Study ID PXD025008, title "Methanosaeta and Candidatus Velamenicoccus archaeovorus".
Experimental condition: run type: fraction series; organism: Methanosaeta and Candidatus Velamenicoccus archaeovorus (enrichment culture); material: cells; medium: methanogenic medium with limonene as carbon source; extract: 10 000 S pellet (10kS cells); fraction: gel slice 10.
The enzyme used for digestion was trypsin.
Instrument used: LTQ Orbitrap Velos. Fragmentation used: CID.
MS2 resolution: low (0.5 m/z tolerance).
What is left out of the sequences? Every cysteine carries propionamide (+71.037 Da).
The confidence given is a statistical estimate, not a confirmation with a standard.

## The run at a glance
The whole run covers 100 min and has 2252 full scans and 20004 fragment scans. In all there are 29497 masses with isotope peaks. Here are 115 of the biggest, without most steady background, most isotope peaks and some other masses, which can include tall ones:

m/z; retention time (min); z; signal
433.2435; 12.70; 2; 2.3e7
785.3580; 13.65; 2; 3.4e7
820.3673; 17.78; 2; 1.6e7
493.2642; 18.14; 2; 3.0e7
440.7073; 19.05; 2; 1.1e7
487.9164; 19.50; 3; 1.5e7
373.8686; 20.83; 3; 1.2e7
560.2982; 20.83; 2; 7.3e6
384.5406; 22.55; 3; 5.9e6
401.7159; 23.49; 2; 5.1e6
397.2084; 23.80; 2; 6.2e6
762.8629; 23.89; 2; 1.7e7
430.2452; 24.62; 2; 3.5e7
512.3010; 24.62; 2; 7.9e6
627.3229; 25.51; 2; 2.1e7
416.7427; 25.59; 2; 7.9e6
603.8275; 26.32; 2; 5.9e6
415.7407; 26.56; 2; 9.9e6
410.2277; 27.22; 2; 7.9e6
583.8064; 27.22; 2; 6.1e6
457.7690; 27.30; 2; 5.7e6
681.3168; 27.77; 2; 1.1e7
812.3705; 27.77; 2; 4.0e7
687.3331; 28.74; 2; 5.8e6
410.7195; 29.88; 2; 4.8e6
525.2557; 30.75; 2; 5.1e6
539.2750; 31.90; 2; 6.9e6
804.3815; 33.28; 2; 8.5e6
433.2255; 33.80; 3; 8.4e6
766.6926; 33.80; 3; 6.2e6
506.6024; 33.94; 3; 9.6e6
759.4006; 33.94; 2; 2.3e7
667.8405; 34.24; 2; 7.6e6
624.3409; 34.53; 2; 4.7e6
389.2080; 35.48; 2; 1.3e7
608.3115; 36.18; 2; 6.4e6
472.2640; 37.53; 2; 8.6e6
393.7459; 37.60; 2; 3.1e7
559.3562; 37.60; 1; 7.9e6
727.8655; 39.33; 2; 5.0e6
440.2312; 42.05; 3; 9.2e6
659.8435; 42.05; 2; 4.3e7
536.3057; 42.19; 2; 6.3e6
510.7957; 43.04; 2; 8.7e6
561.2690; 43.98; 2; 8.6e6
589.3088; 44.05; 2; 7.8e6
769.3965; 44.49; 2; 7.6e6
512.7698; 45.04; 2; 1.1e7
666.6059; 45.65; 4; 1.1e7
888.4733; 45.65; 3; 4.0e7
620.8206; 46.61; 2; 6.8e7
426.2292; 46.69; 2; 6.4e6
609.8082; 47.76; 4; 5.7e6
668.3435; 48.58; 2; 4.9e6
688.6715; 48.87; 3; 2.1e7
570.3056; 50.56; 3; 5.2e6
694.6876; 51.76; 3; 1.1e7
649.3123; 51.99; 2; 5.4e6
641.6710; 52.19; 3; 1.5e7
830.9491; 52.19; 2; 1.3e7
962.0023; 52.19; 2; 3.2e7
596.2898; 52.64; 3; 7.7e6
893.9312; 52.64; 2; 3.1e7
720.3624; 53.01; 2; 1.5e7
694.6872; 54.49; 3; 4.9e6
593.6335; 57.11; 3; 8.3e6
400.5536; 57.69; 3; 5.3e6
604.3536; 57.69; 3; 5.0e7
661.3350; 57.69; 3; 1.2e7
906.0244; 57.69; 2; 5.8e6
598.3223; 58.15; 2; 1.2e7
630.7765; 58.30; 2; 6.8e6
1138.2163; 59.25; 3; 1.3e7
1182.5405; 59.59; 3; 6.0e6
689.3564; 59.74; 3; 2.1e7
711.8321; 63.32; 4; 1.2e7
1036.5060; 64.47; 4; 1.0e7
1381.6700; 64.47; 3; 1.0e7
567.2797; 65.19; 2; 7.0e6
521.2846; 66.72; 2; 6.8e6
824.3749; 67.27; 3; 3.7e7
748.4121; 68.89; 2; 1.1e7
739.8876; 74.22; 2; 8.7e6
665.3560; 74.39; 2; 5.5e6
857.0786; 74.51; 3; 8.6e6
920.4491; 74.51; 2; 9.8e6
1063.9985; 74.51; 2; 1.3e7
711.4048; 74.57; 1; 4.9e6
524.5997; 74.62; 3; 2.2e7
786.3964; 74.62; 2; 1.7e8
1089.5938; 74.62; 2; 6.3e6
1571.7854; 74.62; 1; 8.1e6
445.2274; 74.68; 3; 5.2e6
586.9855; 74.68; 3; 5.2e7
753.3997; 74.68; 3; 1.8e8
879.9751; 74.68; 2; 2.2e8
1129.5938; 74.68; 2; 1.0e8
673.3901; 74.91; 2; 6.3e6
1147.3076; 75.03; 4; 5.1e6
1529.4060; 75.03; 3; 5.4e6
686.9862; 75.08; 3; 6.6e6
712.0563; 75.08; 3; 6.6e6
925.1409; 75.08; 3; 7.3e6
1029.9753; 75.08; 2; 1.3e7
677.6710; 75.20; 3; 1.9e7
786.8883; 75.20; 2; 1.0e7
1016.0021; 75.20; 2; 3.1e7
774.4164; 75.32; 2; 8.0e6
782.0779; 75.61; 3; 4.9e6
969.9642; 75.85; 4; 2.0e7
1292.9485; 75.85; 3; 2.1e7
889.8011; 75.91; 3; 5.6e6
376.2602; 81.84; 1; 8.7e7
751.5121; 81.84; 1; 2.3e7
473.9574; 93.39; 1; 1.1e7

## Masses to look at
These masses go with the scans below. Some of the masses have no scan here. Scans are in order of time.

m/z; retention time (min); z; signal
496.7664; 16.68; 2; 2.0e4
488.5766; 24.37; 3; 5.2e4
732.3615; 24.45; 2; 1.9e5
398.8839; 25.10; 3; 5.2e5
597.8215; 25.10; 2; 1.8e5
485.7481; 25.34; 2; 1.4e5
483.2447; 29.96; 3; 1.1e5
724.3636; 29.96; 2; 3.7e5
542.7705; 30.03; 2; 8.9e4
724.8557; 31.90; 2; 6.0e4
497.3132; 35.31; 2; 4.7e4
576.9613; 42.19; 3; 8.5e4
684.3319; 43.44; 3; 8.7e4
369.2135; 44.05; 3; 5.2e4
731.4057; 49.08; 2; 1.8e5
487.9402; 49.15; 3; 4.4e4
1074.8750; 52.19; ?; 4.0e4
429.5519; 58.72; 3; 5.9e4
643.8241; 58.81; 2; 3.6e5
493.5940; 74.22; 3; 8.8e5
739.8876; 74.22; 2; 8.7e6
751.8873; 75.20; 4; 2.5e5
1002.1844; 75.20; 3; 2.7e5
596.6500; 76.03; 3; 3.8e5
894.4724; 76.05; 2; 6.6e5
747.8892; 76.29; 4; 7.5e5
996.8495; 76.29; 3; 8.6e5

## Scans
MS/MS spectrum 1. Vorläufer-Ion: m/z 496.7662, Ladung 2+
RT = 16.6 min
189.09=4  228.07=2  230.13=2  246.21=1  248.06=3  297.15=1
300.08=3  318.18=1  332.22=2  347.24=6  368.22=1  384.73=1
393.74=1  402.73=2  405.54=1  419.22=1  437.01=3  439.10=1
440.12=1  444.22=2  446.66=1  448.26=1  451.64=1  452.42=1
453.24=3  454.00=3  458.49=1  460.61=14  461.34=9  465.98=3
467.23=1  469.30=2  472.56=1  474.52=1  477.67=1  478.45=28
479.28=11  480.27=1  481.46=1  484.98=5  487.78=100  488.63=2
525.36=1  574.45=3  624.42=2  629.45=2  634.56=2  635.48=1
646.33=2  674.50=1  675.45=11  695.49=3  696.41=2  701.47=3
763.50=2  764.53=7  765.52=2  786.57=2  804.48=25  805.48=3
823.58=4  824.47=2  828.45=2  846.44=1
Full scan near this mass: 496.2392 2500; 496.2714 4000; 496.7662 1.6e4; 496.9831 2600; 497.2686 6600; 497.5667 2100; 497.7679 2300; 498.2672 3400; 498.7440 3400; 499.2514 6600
First choice: STETNITVK, probability 99%
Assigned peaks:
b2: 189.09
b3-H2O: 300.08
y3: 347.24
y7++: 402.73
y8++: 453.24
p-H2O++: 487.78
y5: 574.45
y6: 675.45
y7: 804.48
y7 M+1: 805.48

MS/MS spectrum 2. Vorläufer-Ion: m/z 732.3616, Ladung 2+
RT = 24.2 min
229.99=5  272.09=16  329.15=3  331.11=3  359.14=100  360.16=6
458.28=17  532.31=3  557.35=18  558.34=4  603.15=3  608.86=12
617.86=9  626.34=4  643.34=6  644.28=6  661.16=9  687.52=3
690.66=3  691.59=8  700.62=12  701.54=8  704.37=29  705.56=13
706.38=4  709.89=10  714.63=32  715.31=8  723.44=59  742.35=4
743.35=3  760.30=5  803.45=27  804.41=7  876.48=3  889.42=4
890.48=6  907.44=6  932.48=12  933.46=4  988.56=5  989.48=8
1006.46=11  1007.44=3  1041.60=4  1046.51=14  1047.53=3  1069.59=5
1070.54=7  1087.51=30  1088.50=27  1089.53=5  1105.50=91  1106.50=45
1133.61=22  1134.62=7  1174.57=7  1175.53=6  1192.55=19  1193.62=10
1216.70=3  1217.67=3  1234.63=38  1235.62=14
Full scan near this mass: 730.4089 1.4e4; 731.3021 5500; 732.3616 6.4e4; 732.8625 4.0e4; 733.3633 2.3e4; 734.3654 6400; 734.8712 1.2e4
First choice: TQTSNEVM[Oxidation]VVSPR, probability 99%
Assigned peaks:
b2: 229.99
y2: 272.09
b3: 331.11
y3: 359.14
y3 M+1: 360.16
y4: 458.28
b5: 532.31
y5: 557.35
y5 M+1: 558.34
y11-H2O++: 608.86
y11++: 617.86
b6-H2O: 643.34
b6: 661.16
y6: 704.37
y6 M+1: 705.56
p-H2O++: 723.44
b7-H2O: 742.35
b7: 760.30
y7: 803.45
y7 M+1: 804.41
b8-H2O: 889.42
b8-NH3: 890.48
b8: 907.44
y8: 932.48
y8 M+1: 933.46
b9-H2O: 988.56
b9-NH3: 989.48
b9: 1006.46
b9 M+1: 1007.44
y9: 1046.51
y9 M+1: 1047.53
b10-H2O: 1087.51
b10: 1105.50
b10 M+1: 1106.50
y10: 1133.61
y10 M+1: 1134.62
b11-H2O: 1174.57
b11: 1192.55
b11 M+1: 1193.62
y11-H2O: 1216.70
y11: 1234.63
y11 M+1: 1235.62

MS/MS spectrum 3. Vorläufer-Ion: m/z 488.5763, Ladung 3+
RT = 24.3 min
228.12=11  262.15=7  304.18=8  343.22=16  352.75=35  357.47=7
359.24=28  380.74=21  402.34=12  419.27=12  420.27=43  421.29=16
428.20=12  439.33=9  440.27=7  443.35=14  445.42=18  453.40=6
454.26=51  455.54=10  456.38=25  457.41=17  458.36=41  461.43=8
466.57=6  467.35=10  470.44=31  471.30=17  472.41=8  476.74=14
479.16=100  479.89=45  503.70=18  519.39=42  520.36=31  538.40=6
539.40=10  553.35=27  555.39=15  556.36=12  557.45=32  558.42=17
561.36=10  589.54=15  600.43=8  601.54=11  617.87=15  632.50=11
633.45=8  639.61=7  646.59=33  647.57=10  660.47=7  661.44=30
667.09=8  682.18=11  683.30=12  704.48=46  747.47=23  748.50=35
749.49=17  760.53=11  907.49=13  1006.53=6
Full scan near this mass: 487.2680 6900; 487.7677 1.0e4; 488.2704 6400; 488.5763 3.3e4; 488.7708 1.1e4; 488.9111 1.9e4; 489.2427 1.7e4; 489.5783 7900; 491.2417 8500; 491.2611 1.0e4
Same neutral mass as scan 2, in a different charge state and at about the same time. Recurring here: scan 2's b7, b8, b9, y3, y4, y5, y6 and y11++.
First choice: TQTSNEVM[Oxidation]VVSPR, probability 99%
Assigned peaks:
y6++: 352.75
y3: 359.24
b7++: 380.74
y7++: 402.34
b8-H2O++: 445.42
b8++: 454.26
y4: 458.36
b9++: 503.70
y5-H2O: 539.40
b10++: 553.35
y5: 557.45
y11++: 617.87
b6: 661.44
y12++: 682.18
y6: 704.48
b7: 760.53
b8: 907.49
b9: 1006.53

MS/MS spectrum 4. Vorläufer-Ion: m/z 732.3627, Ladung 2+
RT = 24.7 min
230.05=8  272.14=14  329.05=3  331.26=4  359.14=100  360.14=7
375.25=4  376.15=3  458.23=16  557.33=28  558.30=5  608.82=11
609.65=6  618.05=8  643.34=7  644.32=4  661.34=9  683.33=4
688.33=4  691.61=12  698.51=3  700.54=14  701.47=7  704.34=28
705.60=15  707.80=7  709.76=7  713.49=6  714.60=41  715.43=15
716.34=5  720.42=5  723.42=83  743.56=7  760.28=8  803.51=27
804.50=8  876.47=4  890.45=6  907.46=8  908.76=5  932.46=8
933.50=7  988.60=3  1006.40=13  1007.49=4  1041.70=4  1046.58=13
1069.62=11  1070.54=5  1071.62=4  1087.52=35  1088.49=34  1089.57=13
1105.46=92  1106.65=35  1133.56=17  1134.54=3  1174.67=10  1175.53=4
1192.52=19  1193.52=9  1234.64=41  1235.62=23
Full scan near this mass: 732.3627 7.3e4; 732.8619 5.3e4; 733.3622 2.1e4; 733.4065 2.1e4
The same precursor as scan 2 and at about the same time. The peaks in common include that scan's y5, y6, y7, y8, y9, y10, y11 and y11++.
First choice: TQTSNEVM[Oxidation]VVSPR, probability 99%
Assigned peaks:
b2: 230.05
y2: 272.14
b3: 331.26
y3: 359.14
y3 M+1: 360.14
y4: 458.23
y5: 557.33
y5 M+1: 558.30
y11-H2O++: 608.82
y11++: 618.05
b6-H2O: 643.34
b6: 661.34
y6: 704.34
p-H2O++: 723.42
b7: 760.28
y7: 803.51
y7 M+1: 804.50
b8-NH3: 890.45
b8: 907.46
y8: 932.46
b9: 1006.40
b9 M+1: 1007.49
y9: 1046.58
b10-H2O: 1087.52
b10: 1105.46
b10 M+1: 1106.65
y10: 1133.56
y10 M+1: 1134.54
b11: 1192.52
b11 M+1: 1193.52
y11: 1234.64
y11 M+1: 1235.62

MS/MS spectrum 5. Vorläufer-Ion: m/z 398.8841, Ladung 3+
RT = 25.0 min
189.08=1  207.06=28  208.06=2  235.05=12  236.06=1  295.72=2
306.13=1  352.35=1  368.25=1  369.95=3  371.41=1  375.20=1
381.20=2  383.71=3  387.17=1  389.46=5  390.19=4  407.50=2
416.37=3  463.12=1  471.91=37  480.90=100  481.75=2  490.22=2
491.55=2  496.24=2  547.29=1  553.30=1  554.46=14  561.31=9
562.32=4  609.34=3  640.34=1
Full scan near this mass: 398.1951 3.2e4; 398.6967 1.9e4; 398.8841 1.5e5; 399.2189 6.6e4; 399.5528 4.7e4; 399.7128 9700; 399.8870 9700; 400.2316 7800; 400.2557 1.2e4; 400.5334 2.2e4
First choice: SFEQISKVEK, probability 99%
Assigned peaks:
a2: 207.06
b2: 235.05
y9+++: 369.95
y7++: 416.37
y8-H2O++: 471.91
y8++: 480.90
y9++: 554.46

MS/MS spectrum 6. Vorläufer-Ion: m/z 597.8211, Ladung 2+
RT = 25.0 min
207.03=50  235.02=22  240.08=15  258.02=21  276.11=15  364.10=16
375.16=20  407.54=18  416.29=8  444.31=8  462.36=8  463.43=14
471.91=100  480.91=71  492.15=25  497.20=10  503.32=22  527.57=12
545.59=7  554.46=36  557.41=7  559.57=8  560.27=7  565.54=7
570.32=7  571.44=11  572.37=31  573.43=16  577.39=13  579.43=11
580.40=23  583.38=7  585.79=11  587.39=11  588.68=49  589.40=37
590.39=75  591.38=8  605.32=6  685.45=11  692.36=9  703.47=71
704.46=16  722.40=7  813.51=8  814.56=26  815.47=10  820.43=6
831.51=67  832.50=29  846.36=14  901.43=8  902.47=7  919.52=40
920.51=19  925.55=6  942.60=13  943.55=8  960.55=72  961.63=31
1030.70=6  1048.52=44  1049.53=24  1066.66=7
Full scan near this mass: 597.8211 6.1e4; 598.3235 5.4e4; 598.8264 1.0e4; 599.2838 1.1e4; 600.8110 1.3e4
The same neutral mass as scan 5, at another charge and at about the same time. Recurring here: that scan's b2, y7++, y8++ and y9++.
First choice: SFEQISKVEK, probability 99%
Assigned peaks:
a2: 207.03
b2: 235.02
y2: 276.11
b3: 364.10
y3: 375.16
y7++: 416.29
y8++: 480.91
b4: 492.15
y4: 503.32
y9++: 554.46
p-H2O++: 588.68
y5: 590.39
y5 M+1: 591.38
b5: 605.32
y6-H2O: 685.45
b6: 692.36
y6: 703.47
y6 M+1: 704.46
y7-H2O: 813.51
b7: 820.43
y7: 831.51
y7 M+1: 832.50
b8-H2O: 901.43
b8: 919.52
b8 M+1: 920.51
y8: 960.55
y8 M+1: 961.63
b9: 1048.52
b9 M+1: 1049.53

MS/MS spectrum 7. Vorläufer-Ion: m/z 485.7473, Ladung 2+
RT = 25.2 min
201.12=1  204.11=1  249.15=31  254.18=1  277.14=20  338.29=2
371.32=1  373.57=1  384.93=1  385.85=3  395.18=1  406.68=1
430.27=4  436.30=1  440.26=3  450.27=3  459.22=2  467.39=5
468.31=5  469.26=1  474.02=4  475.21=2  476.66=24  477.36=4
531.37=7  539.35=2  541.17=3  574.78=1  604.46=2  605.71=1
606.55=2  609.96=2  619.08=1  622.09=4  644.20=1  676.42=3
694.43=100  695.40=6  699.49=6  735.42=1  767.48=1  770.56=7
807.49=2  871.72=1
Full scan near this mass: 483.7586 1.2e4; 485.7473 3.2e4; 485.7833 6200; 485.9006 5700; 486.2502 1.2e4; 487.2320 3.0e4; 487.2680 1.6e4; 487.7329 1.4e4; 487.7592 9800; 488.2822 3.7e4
First choice: YIYTPEGK, probability 99%
Assigned peaks:
a2: 249.15
b2: 277.14
y4: 430.27
b3: 440.26
p-H2O++: 476.66
y5: 531.37
b4: 541.17
y6-H2O: 676.42
y6: 694.43
y6 M+1: 695.40
y7: 807.49

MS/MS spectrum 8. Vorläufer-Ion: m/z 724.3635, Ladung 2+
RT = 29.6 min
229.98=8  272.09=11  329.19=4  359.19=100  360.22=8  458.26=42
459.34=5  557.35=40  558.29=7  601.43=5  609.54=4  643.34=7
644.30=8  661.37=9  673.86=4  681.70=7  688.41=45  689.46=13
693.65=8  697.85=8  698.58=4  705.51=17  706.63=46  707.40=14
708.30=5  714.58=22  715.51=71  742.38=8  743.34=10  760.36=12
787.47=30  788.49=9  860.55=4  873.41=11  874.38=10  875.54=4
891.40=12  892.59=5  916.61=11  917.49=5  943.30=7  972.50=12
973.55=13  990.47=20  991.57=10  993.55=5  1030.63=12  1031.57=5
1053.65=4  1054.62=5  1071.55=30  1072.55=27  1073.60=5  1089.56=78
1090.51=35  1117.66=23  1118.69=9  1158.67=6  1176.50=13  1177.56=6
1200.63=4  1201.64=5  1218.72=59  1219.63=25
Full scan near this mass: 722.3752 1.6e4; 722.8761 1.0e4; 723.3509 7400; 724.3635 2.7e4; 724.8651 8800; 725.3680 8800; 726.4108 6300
Compared with scan 3, this peptide measures about 15.99 Da lighter. The peaks in common include scan 3's b6, b7, y3, y4 and y5. Shifted by that mass, divided by the ion's charge: scan 3's b8 to 891.40, b9 to 990.47, y6 to 688.41, y12++ to 673.86.
First choice: TQTSNEVMVVSPR, probability 99%
Assigned peaks:
y2: 272.09
y3: 359.19
y3 M+1: 360.22
y4: 458.26
y4 M+1: 459.34
y5: 557.35
y5 M+1: 558.29
b6-H2O: 643.34
b6-NH3: 644.30
b6: 661.37
y12++: 673.86
y6: 688.41
y6 M+1: 689.46
p-H2O++: 715.51
b7-H2O: 742.38
b7-NH3: 743.34
b7: 760.36
y7: 787.47
y7 M+1: 788.49
b8-H2O: 873.41
b8: 891.40
b8 M+1: 892.59
y8: 916.61
y8 M+1: 917.49
b9-H2O: 972.50
b9: 990.47
b9 M+1: 991.57
y9: 1030.63
y9 M+1: 1031.57
b10-H2O: 1071.55
b10: 1089.56
b10 M+1: 1090.51
y10: 1117.66
y10 M+1: 1118.69
b11-H2O: 1158.67
b11: 1176.50
b11 M+1: 1177.56
y11-H2O: 1200.63
y11-NH3: 1201.64
y11: 1218.72
y11 M+1: 1219.63

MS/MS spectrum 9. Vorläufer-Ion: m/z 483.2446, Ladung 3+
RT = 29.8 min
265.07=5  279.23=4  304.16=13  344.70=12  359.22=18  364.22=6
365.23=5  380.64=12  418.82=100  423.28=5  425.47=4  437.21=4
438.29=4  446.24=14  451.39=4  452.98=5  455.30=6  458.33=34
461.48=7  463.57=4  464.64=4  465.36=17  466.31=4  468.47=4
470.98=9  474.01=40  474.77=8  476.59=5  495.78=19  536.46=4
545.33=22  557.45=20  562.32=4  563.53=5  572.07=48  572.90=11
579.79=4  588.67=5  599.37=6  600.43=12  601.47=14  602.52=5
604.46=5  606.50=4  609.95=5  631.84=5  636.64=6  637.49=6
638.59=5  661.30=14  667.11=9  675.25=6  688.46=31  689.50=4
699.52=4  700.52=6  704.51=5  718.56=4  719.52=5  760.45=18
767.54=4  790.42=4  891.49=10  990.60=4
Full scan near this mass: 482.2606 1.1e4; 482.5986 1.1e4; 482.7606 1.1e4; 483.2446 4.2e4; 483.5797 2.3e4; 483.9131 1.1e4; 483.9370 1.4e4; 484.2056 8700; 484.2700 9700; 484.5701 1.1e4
Same neutral mass as scan 8, in a different charge state and at about the same time. Recurring here: scan 8's b6, b7, b8, b9, y3, y4, y5 and y6.
First choice: TQTSNEVMVVSPR, probability 99%
Assigned peaks:
y6++: 344.70
y3: 359.22
b7++: 380.64
b8++: 446.24
y4: 458.33
b9++: 495.78
b10++: 545.33
y5: 557.45
y11++: 609.95
b6: 661.30
y6: 688.46
y6 M+1: 689.50
b7: 760.45
b8: 891.49
b9: 990.60

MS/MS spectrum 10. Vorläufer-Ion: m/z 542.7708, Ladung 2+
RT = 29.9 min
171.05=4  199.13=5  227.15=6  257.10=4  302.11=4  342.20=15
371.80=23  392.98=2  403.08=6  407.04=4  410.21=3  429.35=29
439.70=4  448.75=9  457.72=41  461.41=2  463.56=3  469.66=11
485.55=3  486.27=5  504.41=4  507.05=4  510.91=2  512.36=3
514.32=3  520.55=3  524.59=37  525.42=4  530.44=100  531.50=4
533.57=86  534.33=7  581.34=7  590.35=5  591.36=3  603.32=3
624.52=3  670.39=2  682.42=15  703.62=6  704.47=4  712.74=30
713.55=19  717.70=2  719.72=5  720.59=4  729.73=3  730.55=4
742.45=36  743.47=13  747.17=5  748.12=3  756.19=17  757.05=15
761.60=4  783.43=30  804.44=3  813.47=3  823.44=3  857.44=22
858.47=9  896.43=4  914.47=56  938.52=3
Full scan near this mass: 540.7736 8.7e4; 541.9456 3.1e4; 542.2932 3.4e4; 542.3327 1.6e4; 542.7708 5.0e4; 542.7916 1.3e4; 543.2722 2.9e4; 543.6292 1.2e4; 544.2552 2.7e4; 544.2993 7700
First choice: AVMTTDTFAK, probability 99%
Assigned peaks:
b3: 302.11
y8-H2O++: 448.75
y8++: 457.72
b5-H2O: 486.27
b5: 504.41
p-H2O++: 533.57
y5: 581.34
y6: 682.42
y7: 783.43
y8-H2O: 896.43
y8: 914.47
b9: 938.52

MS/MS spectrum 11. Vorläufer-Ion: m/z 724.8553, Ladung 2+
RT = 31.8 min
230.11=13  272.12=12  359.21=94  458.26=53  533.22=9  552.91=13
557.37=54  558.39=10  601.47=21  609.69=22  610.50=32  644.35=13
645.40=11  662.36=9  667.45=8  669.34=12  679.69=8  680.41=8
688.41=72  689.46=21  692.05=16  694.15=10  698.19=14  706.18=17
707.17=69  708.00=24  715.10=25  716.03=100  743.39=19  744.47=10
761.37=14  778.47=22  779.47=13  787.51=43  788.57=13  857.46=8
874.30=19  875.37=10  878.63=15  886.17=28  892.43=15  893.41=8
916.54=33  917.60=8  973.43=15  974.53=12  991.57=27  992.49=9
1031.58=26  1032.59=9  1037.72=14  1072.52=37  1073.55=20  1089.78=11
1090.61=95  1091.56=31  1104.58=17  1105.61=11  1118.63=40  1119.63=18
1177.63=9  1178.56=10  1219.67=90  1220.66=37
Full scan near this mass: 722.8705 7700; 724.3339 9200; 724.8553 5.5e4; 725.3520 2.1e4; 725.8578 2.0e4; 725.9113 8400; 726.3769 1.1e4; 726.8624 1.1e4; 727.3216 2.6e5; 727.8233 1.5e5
Compared with scan 8, the neutral mass is about 0.98 Da heavier. Shared peaks include scan 8's y2, y3, y4, y5, y6, y7 and y8.
First choice: TQTSN[Deamidated]EVMVVSPR, probability 98%
Assigned peaks:
b2: 230.11
y2: 272.12
y3: 359.21
y4: 458.26
b5: 533.22
y5: 557.37
y5 M+1: 558.39
y11++: 610.50
b6-H2O: 644.35
b6: 662.36
y6: 688.41
y6 M+1: 689.46
p-H2O++: 716.03
b7-H2O: 743.39
b7-H2O M+1: 744.47
b7: 761.37
y7: 787.51
y7 M+1: 788.57
b8: 892.43
b8 M+1: 893.41
y8: 916.54
y8 M+1: 917.60
b9-H2O: 973.43
b9-H2O M+1: 974.53
b9: 991.57
b9 M+1: 992.49
y9: 1031.58
y9 M+1: 1032.59
b10-H2O: 1072.52
b10: 1090.61
b10 M+1: 1091.56
y10: 1118.63
y10 M+1: 1119.63
b11: 1177.63
y11: 1219.67
y11 M+1: 1220.66

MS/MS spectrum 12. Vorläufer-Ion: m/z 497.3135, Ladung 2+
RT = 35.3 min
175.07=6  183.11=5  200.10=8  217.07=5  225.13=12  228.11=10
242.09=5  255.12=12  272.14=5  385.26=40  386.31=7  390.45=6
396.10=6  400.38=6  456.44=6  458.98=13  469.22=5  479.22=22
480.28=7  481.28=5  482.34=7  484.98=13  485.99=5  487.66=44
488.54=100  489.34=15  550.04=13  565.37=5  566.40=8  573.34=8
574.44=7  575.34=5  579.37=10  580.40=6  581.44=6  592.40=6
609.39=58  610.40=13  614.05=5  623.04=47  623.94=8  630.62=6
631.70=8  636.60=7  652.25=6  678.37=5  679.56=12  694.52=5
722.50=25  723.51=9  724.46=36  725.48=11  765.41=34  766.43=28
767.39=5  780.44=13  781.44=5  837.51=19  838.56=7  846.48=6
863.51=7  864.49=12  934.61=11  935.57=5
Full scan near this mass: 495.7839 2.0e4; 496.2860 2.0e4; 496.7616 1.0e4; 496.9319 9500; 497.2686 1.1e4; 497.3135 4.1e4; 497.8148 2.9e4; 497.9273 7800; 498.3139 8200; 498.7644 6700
First choice: RIPLEIPR, probability 99%
Assigned peaks:
y1: 175.07
y2-NH3: 255.12
y2: 272.14
y3: 385.26
y3 M+1: 386.31
p-H2O++: 488.54
a5: 581.44
b5-NH3: 592.40
b5: 609.39
a6: 694.52
b6: 722.50
b6 M+1: 723.51
y6: 724.46
y6 M+1: 725.48
y7: 837.51
y7 M+1: 838.56

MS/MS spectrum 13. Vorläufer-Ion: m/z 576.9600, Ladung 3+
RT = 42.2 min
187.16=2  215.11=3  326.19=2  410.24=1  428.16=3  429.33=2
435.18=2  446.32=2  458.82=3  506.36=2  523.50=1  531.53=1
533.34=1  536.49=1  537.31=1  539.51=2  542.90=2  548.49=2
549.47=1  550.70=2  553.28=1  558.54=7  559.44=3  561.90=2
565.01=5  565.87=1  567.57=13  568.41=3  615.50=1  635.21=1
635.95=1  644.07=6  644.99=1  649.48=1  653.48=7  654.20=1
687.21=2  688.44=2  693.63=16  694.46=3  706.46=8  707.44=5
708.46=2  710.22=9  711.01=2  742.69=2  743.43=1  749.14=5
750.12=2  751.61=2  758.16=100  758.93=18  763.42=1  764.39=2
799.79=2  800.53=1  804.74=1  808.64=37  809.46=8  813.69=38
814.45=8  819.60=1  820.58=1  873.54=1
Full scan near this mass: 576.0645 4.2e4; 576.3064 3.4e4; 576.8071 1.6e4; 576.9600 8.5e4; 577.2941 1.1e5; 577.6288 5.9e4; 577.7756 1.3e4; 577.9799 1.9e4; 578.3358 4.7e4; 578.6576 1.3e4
First choice: LTEVQIEDKDFTYK, probability 90%
Assigned peaks:
y7++: 458.82
y4: 558.54
y4 M+1: 559.44
y10++: 644.07
y11++: 693.63
b12++: 710.22
y12-H2O++: 749.14
y12++: 758.16
y13++: 808.64
b7: 813.69

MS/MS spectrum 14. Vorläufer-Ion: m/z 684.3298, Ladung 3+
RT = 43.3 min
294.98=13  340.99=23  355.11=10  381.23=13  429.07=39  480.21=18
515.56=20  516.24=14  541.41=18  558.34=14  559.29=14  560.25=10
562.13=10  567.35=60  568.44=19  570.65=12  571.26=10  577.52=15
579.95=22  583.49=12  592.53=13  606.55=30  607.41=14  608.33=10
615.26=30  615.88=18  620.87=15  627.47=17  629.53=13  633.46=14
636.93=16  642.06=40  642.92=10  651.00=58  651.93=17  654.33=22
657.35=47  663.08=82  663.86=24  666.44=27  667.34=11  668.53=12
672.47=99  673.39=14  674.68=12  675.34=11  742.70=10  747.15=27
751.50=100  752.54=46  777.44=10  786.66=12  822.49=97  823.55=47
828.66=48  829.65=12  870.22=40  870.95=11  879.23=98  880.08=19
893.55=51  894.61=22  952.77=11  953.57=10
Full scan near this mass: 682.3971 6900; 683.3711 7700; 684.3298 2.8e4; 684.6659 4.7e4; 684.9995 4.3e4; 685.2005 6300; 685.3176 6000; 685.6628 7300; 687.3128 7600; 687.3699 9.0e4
First choice: M[Oxidation]M[Oxidation]TYLKDDQAAALSVYAK, probability 99%
Assigned peaks:
y3: 381.23
y4: 480.21
b4: 559.29
y5: 567.35
y5 M+1: 568.44
b9++: 579.95
b10++: 615.26
b11++: 651.00
b5-H2O: 654.33
y14++: 747.15
y7: 751.50
y7 M+1: 752.54
b14++: 786.66
y8: 822.49
y8 M+1: 823.55
y15++: 828.66
y16++: 879.23
y9: 893.55
y9 M+1: 894.61

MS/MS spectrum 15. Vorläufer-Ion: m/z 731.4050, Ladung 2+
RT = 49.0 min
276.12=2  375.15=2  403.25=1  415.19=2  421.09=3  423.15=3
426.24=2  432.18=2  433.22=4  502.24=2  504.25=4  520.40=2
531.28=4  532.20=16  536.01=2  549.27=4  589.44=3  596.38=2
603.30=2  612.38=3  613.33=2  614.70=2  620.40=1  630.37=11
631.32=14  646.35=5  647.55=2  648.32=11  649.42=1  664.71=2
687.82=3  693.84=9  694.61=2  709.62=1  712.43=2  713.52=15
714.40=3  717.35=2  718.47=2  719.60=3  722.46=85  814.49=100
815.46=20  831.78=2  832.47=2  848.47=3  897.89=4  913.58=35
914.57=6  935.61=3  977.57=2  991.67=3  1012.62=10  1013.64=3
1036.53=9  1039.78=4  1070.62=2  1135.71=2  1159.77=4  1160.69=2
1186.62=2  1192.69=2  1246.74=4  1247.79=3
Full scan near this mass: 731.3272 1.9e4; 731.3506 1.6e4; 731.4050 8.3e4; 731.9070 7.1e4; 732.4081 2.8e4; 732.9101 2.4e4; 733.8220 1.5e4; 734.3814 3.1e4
First choice: QSSFVVPQTLVTR, probability 99%
Assigned peaks:
y2: 276.12
y3: 375.15
b4-NH3: 433.22
b5-H2O: 531.28
b5-NH3: 532.20
b5: 549.27
y5: 589.44
b6-H2O: 630.37
b6-NH3: 631.32
b6: 648.32
b6 M+1: 649.42
p-H2O++: 722.46
y7: 814.49
y7 M+1: 815.46
y8: 913.58
y8 M+1: 914.57
y9: 1012.62
y9 M+1: 1013.64
b10-NH3: 1070.62
y10: 1159.77
y10 M+1: 1160.69
b11: 1186.62
y11: 1246.74
y11 M+1: 1247.79

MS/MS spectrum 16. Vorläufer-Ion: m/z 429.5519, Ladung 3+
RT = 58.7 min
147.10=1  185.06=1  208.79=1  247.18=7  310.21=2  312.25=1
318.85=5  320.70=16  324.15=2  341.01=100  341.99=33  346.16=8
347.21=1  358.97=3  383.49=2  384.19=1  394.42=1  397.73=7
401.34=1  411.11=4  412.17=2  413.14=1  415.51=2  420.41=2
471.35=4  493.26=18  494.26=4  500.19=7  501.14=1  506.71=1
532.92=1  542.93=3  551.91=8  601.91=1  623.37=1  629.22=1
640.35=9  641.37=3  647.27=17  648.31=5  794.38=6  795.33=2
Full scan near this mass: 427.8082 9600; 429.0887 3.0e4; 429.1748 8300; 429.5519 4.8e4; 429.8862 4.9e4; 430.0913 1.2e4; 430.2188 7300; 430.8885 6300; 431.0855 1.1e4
First choice: ALEEGFFFAQK, probability 99%
Assigned peaks:
y4++: 247.18
y5++: 320.70
b6++: 324.15
y3: 346.16
b7++: 397.73
b8++: 471.35
y4: 493.26
y4 M+1: 494.26
b5: 500.19
b5 M+1: 501.14
y9-H2O++: 542.93
y9++: 551.91
y5: 640.35
y5 M+1: 641.37
b6: 647.27
b6 M+1: 648.31
b7: 794.38
b7 M+1: 795.33

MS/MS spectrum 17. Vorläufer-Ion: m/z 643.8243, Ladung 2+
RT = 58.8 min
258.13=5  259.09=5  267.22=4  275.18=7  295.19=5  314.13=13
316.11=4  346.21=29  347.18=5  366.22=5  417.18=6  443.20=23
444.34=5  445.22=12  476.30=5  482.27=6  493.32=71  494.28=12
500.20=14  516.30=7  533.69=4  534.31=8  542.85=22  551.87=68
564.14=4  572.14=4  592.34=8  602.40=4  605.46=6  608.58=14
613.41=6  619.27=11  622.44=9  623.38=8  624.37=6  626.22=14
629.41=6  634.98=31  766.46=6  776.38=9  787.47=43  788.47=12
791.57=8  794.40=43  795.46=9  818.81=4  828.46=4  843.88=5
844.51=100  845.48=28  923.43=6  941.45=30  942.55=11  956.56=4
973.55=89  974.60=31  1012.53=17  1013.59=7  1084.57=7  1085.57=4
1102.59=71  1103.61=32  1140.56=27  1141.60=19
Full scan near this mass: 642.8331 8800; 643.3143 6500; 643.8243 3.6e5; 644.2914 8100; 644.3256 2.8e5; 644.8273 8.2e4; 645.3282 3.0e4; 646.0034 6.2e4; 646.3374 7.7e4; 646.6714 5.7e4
The same neutral mass as scan 16, in a different charge state and at about the same time. Recurring here: that scan's b5, b7, y3, y4 and y9++.
First choice: ALEEGFFFAQK, probability 99%
Assigned peaks:
y2-NH3: 258.13
y2: 275.18
b3: 314.13
y3: 346.21
b4: 443.20
b4 M+1: 444.34
y4-NH3: 476.30
b5-H2O: 482.27
y4: 493.32
y4 M+1: 494.28
b5: 500.20
y9-H2O++: 542.85
y9++: 551.87
y10++: 608.58
b6-H2O: 629.41
p-H2O++: 634.98
a7: 766.46
b7-H2O: 776.38
y6: 787.47
y6 M+1: 788.47
b7: 794.40
b7 M+1: 795.46
y7: 844.51
y7 M+1: 845.48
b8-H2O: 923.43
b8: 941.45
b8 M+1: 942.55
y8-NH3: 956.56
y8: 973.55
y8 M+1: 974.60
b9: 1012.53
b9 M+1: 1013.59
y9-H2O: 1084.57
y9: 1102.59
y9 M+1: 1103.61
b10: 1140.56
b10 M+1: 1141.60

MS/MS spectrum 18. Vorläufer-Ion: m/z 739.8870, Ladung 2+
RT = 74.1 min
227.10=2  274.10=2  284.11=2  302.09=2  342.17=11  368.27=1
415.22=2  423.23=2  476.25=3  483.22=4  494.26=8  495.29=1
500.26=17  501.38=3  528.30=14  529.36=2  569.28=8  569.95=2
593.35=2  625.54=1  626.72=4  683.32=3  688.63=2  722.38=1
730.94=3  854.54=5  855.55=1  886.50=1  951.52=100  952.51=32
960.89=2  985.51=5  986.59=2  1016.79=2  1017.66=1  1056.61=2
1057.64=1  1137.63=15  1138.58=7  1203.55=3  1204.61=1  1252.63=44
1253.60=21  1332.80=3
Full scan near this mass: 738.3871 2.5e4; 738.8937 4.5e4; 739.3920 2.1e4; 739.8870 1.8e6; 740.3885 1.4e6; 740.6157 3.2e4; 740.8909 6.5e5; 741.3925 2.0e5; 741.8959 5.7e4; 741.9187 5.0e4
First choice: LIDWPNFVAFEK, probability 99%
Assigned peaks:
b2: 227.10
b3: 342.17
y3: 423.23
y4: 494.26
y4 M+1: 495.29
a4: 500.26
b4: 528.30
b4 M+1: 529.36
y9++: 569.28
y5: 593.35
y10++: 626.72
y11++: 683.32
p-H2O++: 730.94
y7: 854.54
y7 M+1: 855.55
b7: 886.50
y8: 951.52
y8 M+1: 952.51
b8: 985.51
b8 M+1: 986.59
b9: 1056.61
b9 M+1: 1057.64
y9: 1137.63
y9 M+1: 1138.58
b10: 1203.55
b10 M+1: 1204.61
y10: 1252.63
y10 M+1: 1253.60
b11: 1332.80

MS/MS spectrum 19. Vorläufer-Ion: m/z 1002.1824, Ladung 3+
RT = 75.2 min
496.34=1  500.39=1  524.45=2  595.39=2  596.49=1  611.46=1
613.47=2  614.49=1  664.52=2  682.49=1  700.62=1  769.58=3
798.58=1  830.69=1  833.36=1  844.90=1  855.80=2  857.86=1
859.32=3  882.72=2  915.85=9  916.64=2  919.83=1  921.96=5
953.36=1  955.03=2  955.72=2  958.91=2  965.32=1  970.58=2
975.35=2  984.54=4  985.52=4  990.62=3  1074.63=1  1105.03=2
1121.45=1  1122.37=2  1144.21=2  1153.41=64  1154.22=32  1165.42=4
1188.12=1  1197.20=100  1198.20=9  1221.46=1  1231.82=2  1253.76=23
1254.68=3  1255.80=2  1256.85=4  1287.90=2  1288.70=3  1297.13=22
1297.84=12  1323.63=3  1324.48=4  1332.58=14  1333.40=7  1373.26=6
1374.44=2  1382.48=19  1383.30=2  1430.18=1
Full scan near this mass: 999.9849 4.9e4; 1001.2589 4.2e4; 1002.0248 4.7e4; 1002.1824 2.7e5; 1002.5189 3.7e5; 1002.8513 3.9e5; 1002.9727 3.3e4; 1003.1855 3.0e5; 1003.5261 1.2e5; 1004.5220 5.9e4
First choice: IEVASLSPWLAQTVADM[Oxidation]LTEGFQEKPK, probability 90%
Assigned peaks:
b6-H2O: 595.39
y15++: 855.80
y25-H2O+++ or y25-NH3+++: 915.85
y17++: 955.03
y20++: 1153.41
y23++: 1297.13
y11: 1323.63
y24++: 1332.58

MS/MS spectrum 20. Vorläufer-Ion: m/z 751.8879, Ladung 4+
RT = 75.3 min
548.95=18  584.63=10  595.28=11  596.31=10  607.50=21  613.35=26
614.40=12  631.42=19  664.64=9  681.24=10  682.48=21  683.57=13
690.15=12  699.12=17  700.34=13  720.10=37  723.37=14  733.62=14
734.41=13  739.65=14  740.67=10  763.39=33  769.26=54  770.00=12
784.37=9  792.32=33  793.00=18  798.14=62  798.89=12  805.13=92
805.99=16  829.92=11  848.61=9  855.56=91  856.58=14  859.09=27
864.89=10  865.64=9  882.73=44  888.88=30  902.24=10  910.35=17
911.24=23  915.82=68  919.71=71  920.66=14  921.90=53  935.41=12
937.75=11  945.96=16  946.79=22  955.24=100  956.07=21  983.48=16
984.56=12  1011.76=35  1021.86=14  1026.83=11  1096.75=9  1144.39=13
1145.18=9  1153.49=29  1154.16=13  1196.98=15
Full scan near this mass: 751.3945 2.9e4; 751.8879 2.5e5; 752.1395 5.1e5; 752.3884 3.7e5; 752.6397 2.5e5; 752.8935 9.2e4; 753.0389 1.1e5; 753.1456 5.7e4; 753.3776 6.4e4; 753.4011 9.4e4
First choice: IEVASLSPWLAQTVADM[Oxidation]LTEGFQEKPK, probability 90%
Assigned peaks:
b6: 613.35
b6 M+1: 614.40
b13++: 699.12
y12++: 720.10
y20+++: 769.26
y21+++: 798.14
y14++: 805.13
y15++: 855.56
y16++: 919.71
y25+++: 921.90
y17++: 955.24
b9: 983.48
b9 M+1: 984.56
y18++: 1011.76
b10: 1096.75

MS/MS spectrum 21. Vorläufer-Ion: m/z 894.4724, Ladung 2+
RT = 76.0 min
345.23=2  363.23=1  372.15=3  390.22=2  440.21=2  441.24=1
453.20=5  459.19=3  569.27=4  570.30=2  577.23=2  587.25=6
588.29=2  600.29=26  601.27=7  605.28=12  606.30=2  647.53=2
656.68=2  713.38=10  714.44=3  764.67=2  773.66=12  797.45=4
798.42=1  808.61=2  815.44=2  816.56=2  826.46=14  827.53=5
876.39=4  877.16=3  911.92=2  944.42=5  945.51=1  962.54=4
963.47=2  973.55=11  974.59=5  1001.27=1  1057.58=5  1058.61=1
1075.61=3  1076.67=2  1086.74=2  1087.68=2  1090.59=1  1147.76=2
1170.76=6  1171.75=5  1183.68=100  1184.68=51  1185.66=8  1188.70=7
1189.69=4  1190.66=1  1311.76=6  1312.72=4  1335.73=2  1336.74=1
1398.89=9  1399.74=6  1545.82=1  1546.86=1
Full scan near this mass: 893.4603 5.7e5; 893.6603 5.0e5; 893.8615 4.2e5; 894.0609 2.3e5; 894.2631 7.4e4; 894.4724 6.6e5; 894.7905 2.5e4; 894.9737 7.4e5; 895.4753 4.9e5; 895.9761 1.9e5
First choice: ELFSQPLFLIFYDR, probability 99%
Assigned peaks:
b3-H2O: 372.15
b3: 390.22
y3: 453.20
b4-H2O: 459.19
b5-H2O: 587.25
y4: 600.29
y4 M+1: 601.27
b5: 605.28
b5 M+1: 606.30
y10-H2O++: 647.53
y5: 713.38
y5 M+1: 714.44
y12++: 773.66
b7-H2O: 797.45
y6-H2O: 808.61
b7: 815.44
y6: 826.46
y6 M+1: 827.53
b8-H2O: 944.42
b8: 962.54
b8 M+1: 963.47
y7: 973.55
y7 M+1: 974.59
b9-H2O: 1057.58
b9: 1075.61
b9 M+1: 1076.67
y8: 1086.74
b10-H2O: 1170.76
y9: 1183.68
y9 M+1: 1184.68
b10: 1188.70
b10 M+1: 1189.69
y10: 1311.76
y10 M+1: 1312.72
b11: 1335.73
b11 M+1: 1336.74
y11: 1398.89
y11 M+1: 1399.74

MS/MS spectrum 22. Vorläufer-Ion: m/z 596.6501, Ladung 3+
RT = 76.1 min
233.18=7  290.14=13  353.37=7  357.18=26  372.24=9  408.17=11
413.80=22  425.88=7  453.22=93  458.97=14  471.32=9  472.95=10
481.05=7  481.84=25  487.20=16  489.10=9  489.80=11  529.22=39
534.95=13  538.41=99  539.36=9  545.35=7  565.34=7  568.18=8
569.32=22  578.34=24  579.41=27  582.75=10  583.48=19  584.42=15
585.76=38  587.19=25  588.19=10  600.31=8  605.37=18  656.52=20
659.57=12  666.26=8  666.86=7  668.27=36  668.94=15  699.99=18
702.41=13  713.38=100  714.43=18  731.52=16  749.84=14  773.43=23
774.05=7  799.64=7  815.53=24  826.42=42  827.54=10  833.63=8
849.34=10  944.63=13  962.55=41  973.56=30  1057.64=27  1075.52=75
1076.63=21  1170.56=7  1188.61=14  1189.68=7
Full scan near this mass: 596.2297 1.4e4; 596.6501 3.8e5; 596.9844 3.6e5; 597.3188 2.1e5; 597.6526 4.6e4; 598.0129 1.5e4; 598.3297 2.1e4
The same neutral mass as scan 21, at another charge and at about the same time. The peaks in common include scan 21's b9, b10, y3, y4, y5, y6, y7 and y12++.
First choice: ELFSQPLFLIFYDR, probability 99%
Assigned peaks:
y2: 290.14
y5++: 357.18
b3-H2O: 372.24
b7++: 408.17
y6++: 413.80
y3: 453.22
b8-H2O++: 472.95
b8++: 481.84
y7++: 487.20
b9-H2O++: 529.22
y8-H2O++: 534.95
b9++: 538.41
y9-H2O++: 583.48
b10-H2O++: 585.76
y4: 600.31
b5: 605.37
y10++: 656.52
b11-H2O++: 659.57
b11++: 668.27
y11++: 699.99
b6: 702.41
y5: 713.38
y5 M+1: 714.43
b12++: 749.84
y12++: 773.43
b7: 815.53
y6: 826.42
y6 M+1: 827.54
b8: 962.55
y7: 973.56
b9: 1075.52
b9 M+1: 1076.63
b10: 1188.61
b10 M+1: 1189.68

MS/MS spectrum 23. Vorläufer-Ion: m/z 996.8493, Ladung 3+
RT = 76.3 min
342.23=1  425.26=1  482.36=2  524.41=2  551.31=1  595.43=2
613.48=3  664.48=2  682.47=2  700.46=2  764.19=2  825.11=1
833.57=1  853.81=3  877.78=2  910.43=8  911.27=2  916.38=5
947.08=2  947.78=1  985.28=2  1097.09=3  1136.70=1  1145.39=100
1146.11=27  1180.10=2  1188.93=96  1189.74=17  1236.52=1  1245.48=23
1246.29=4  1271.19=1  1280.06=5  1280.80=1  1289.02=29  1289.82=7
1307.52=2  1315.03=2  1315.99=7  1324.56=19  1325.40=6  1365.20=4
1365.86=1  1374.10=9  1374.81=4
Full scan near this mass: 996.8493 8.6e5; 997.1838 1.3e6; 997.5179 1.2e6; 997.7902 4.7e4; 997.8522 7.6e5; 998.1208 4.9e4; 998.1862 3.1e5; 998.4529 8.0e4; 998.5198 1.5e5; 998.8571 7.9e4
Compared with scan 20, this peptide measures about 16.00 Da lighter. Shared peaks include scan 20's b6. Shifted by that mass, divided by the ion's charge: scan 20's y17++ to 947.08, y25+++ to 916.38.
First choice: IEVASLSPWLAQTVADMLTEGFQEKPK, probability 90%
Assigned peaks:
b6-H2O: 595.43
b6: 613.48
b7-H2O: 682.47
y25+++: 916.38
y17++: 947.08
y20++: 1145.39
y21++: 1188.93
y22++: 1245.48
y23++: 1289.02
y24++: 1324.56
y25++: 1374.10

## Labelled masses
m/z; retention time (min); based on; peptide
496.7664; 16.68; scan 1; STETNITVK
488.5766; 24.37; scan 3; TQTSNEVM[Oxidation]VVSPR
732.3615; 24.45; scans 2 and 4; TQTSNEVM[Oxidation]VVSPR
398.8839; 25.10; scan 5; SFEQISKVEK
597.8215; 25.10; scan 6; SFEQISKVEK
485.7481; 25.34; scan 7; YIYTPEGK
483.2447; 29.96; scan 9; TQTSNEVMVVSPR
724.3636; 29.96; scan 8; TQTSNEVMVVSPR
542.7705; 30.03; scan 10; AVMTTDTFAK
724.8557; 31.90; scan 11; TQTSN[Deamidated]EVMVVSPR
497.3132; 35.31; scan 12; RIPLEIPR
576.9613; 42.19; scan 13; LTEVQIEDKDFTYK
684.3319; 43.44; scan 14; M[Oxidation]M[Oxidation]TYLKDDQAAALSVYAK
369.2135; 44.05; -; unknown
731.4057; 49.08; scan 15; QSSFVVPQTLVTR
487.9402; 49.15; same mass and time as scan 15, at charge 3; QSSFVVPQTLVTR
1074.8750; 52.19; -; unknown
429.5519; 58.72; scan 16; ALEEGFFFAQK
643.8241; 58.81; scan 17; ALEEGFFFAQK
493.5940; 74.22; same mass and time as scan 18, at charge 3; LIDWPNFVAFEK
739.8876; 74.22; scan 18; LIDWPNFVAFEK
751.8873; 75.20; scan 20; IEVASLSPWLAQTVADM[Oxidation]LTEGFQEKPK
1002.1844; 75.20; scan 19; IEVASLSPWLAQTVADM[Oxidation]LTEGFQEKPK
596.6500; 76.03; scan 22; ELFSQPLFLIFYDR
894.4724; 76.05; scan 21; ELFSQPLFLIFYDR
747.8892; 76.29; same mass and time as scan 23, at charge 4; IEVASLSPWLAQTVADMLTEGFQEKPK
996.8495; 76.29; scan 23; IEVASLSPWLAQTVADMLTEGFQEKPK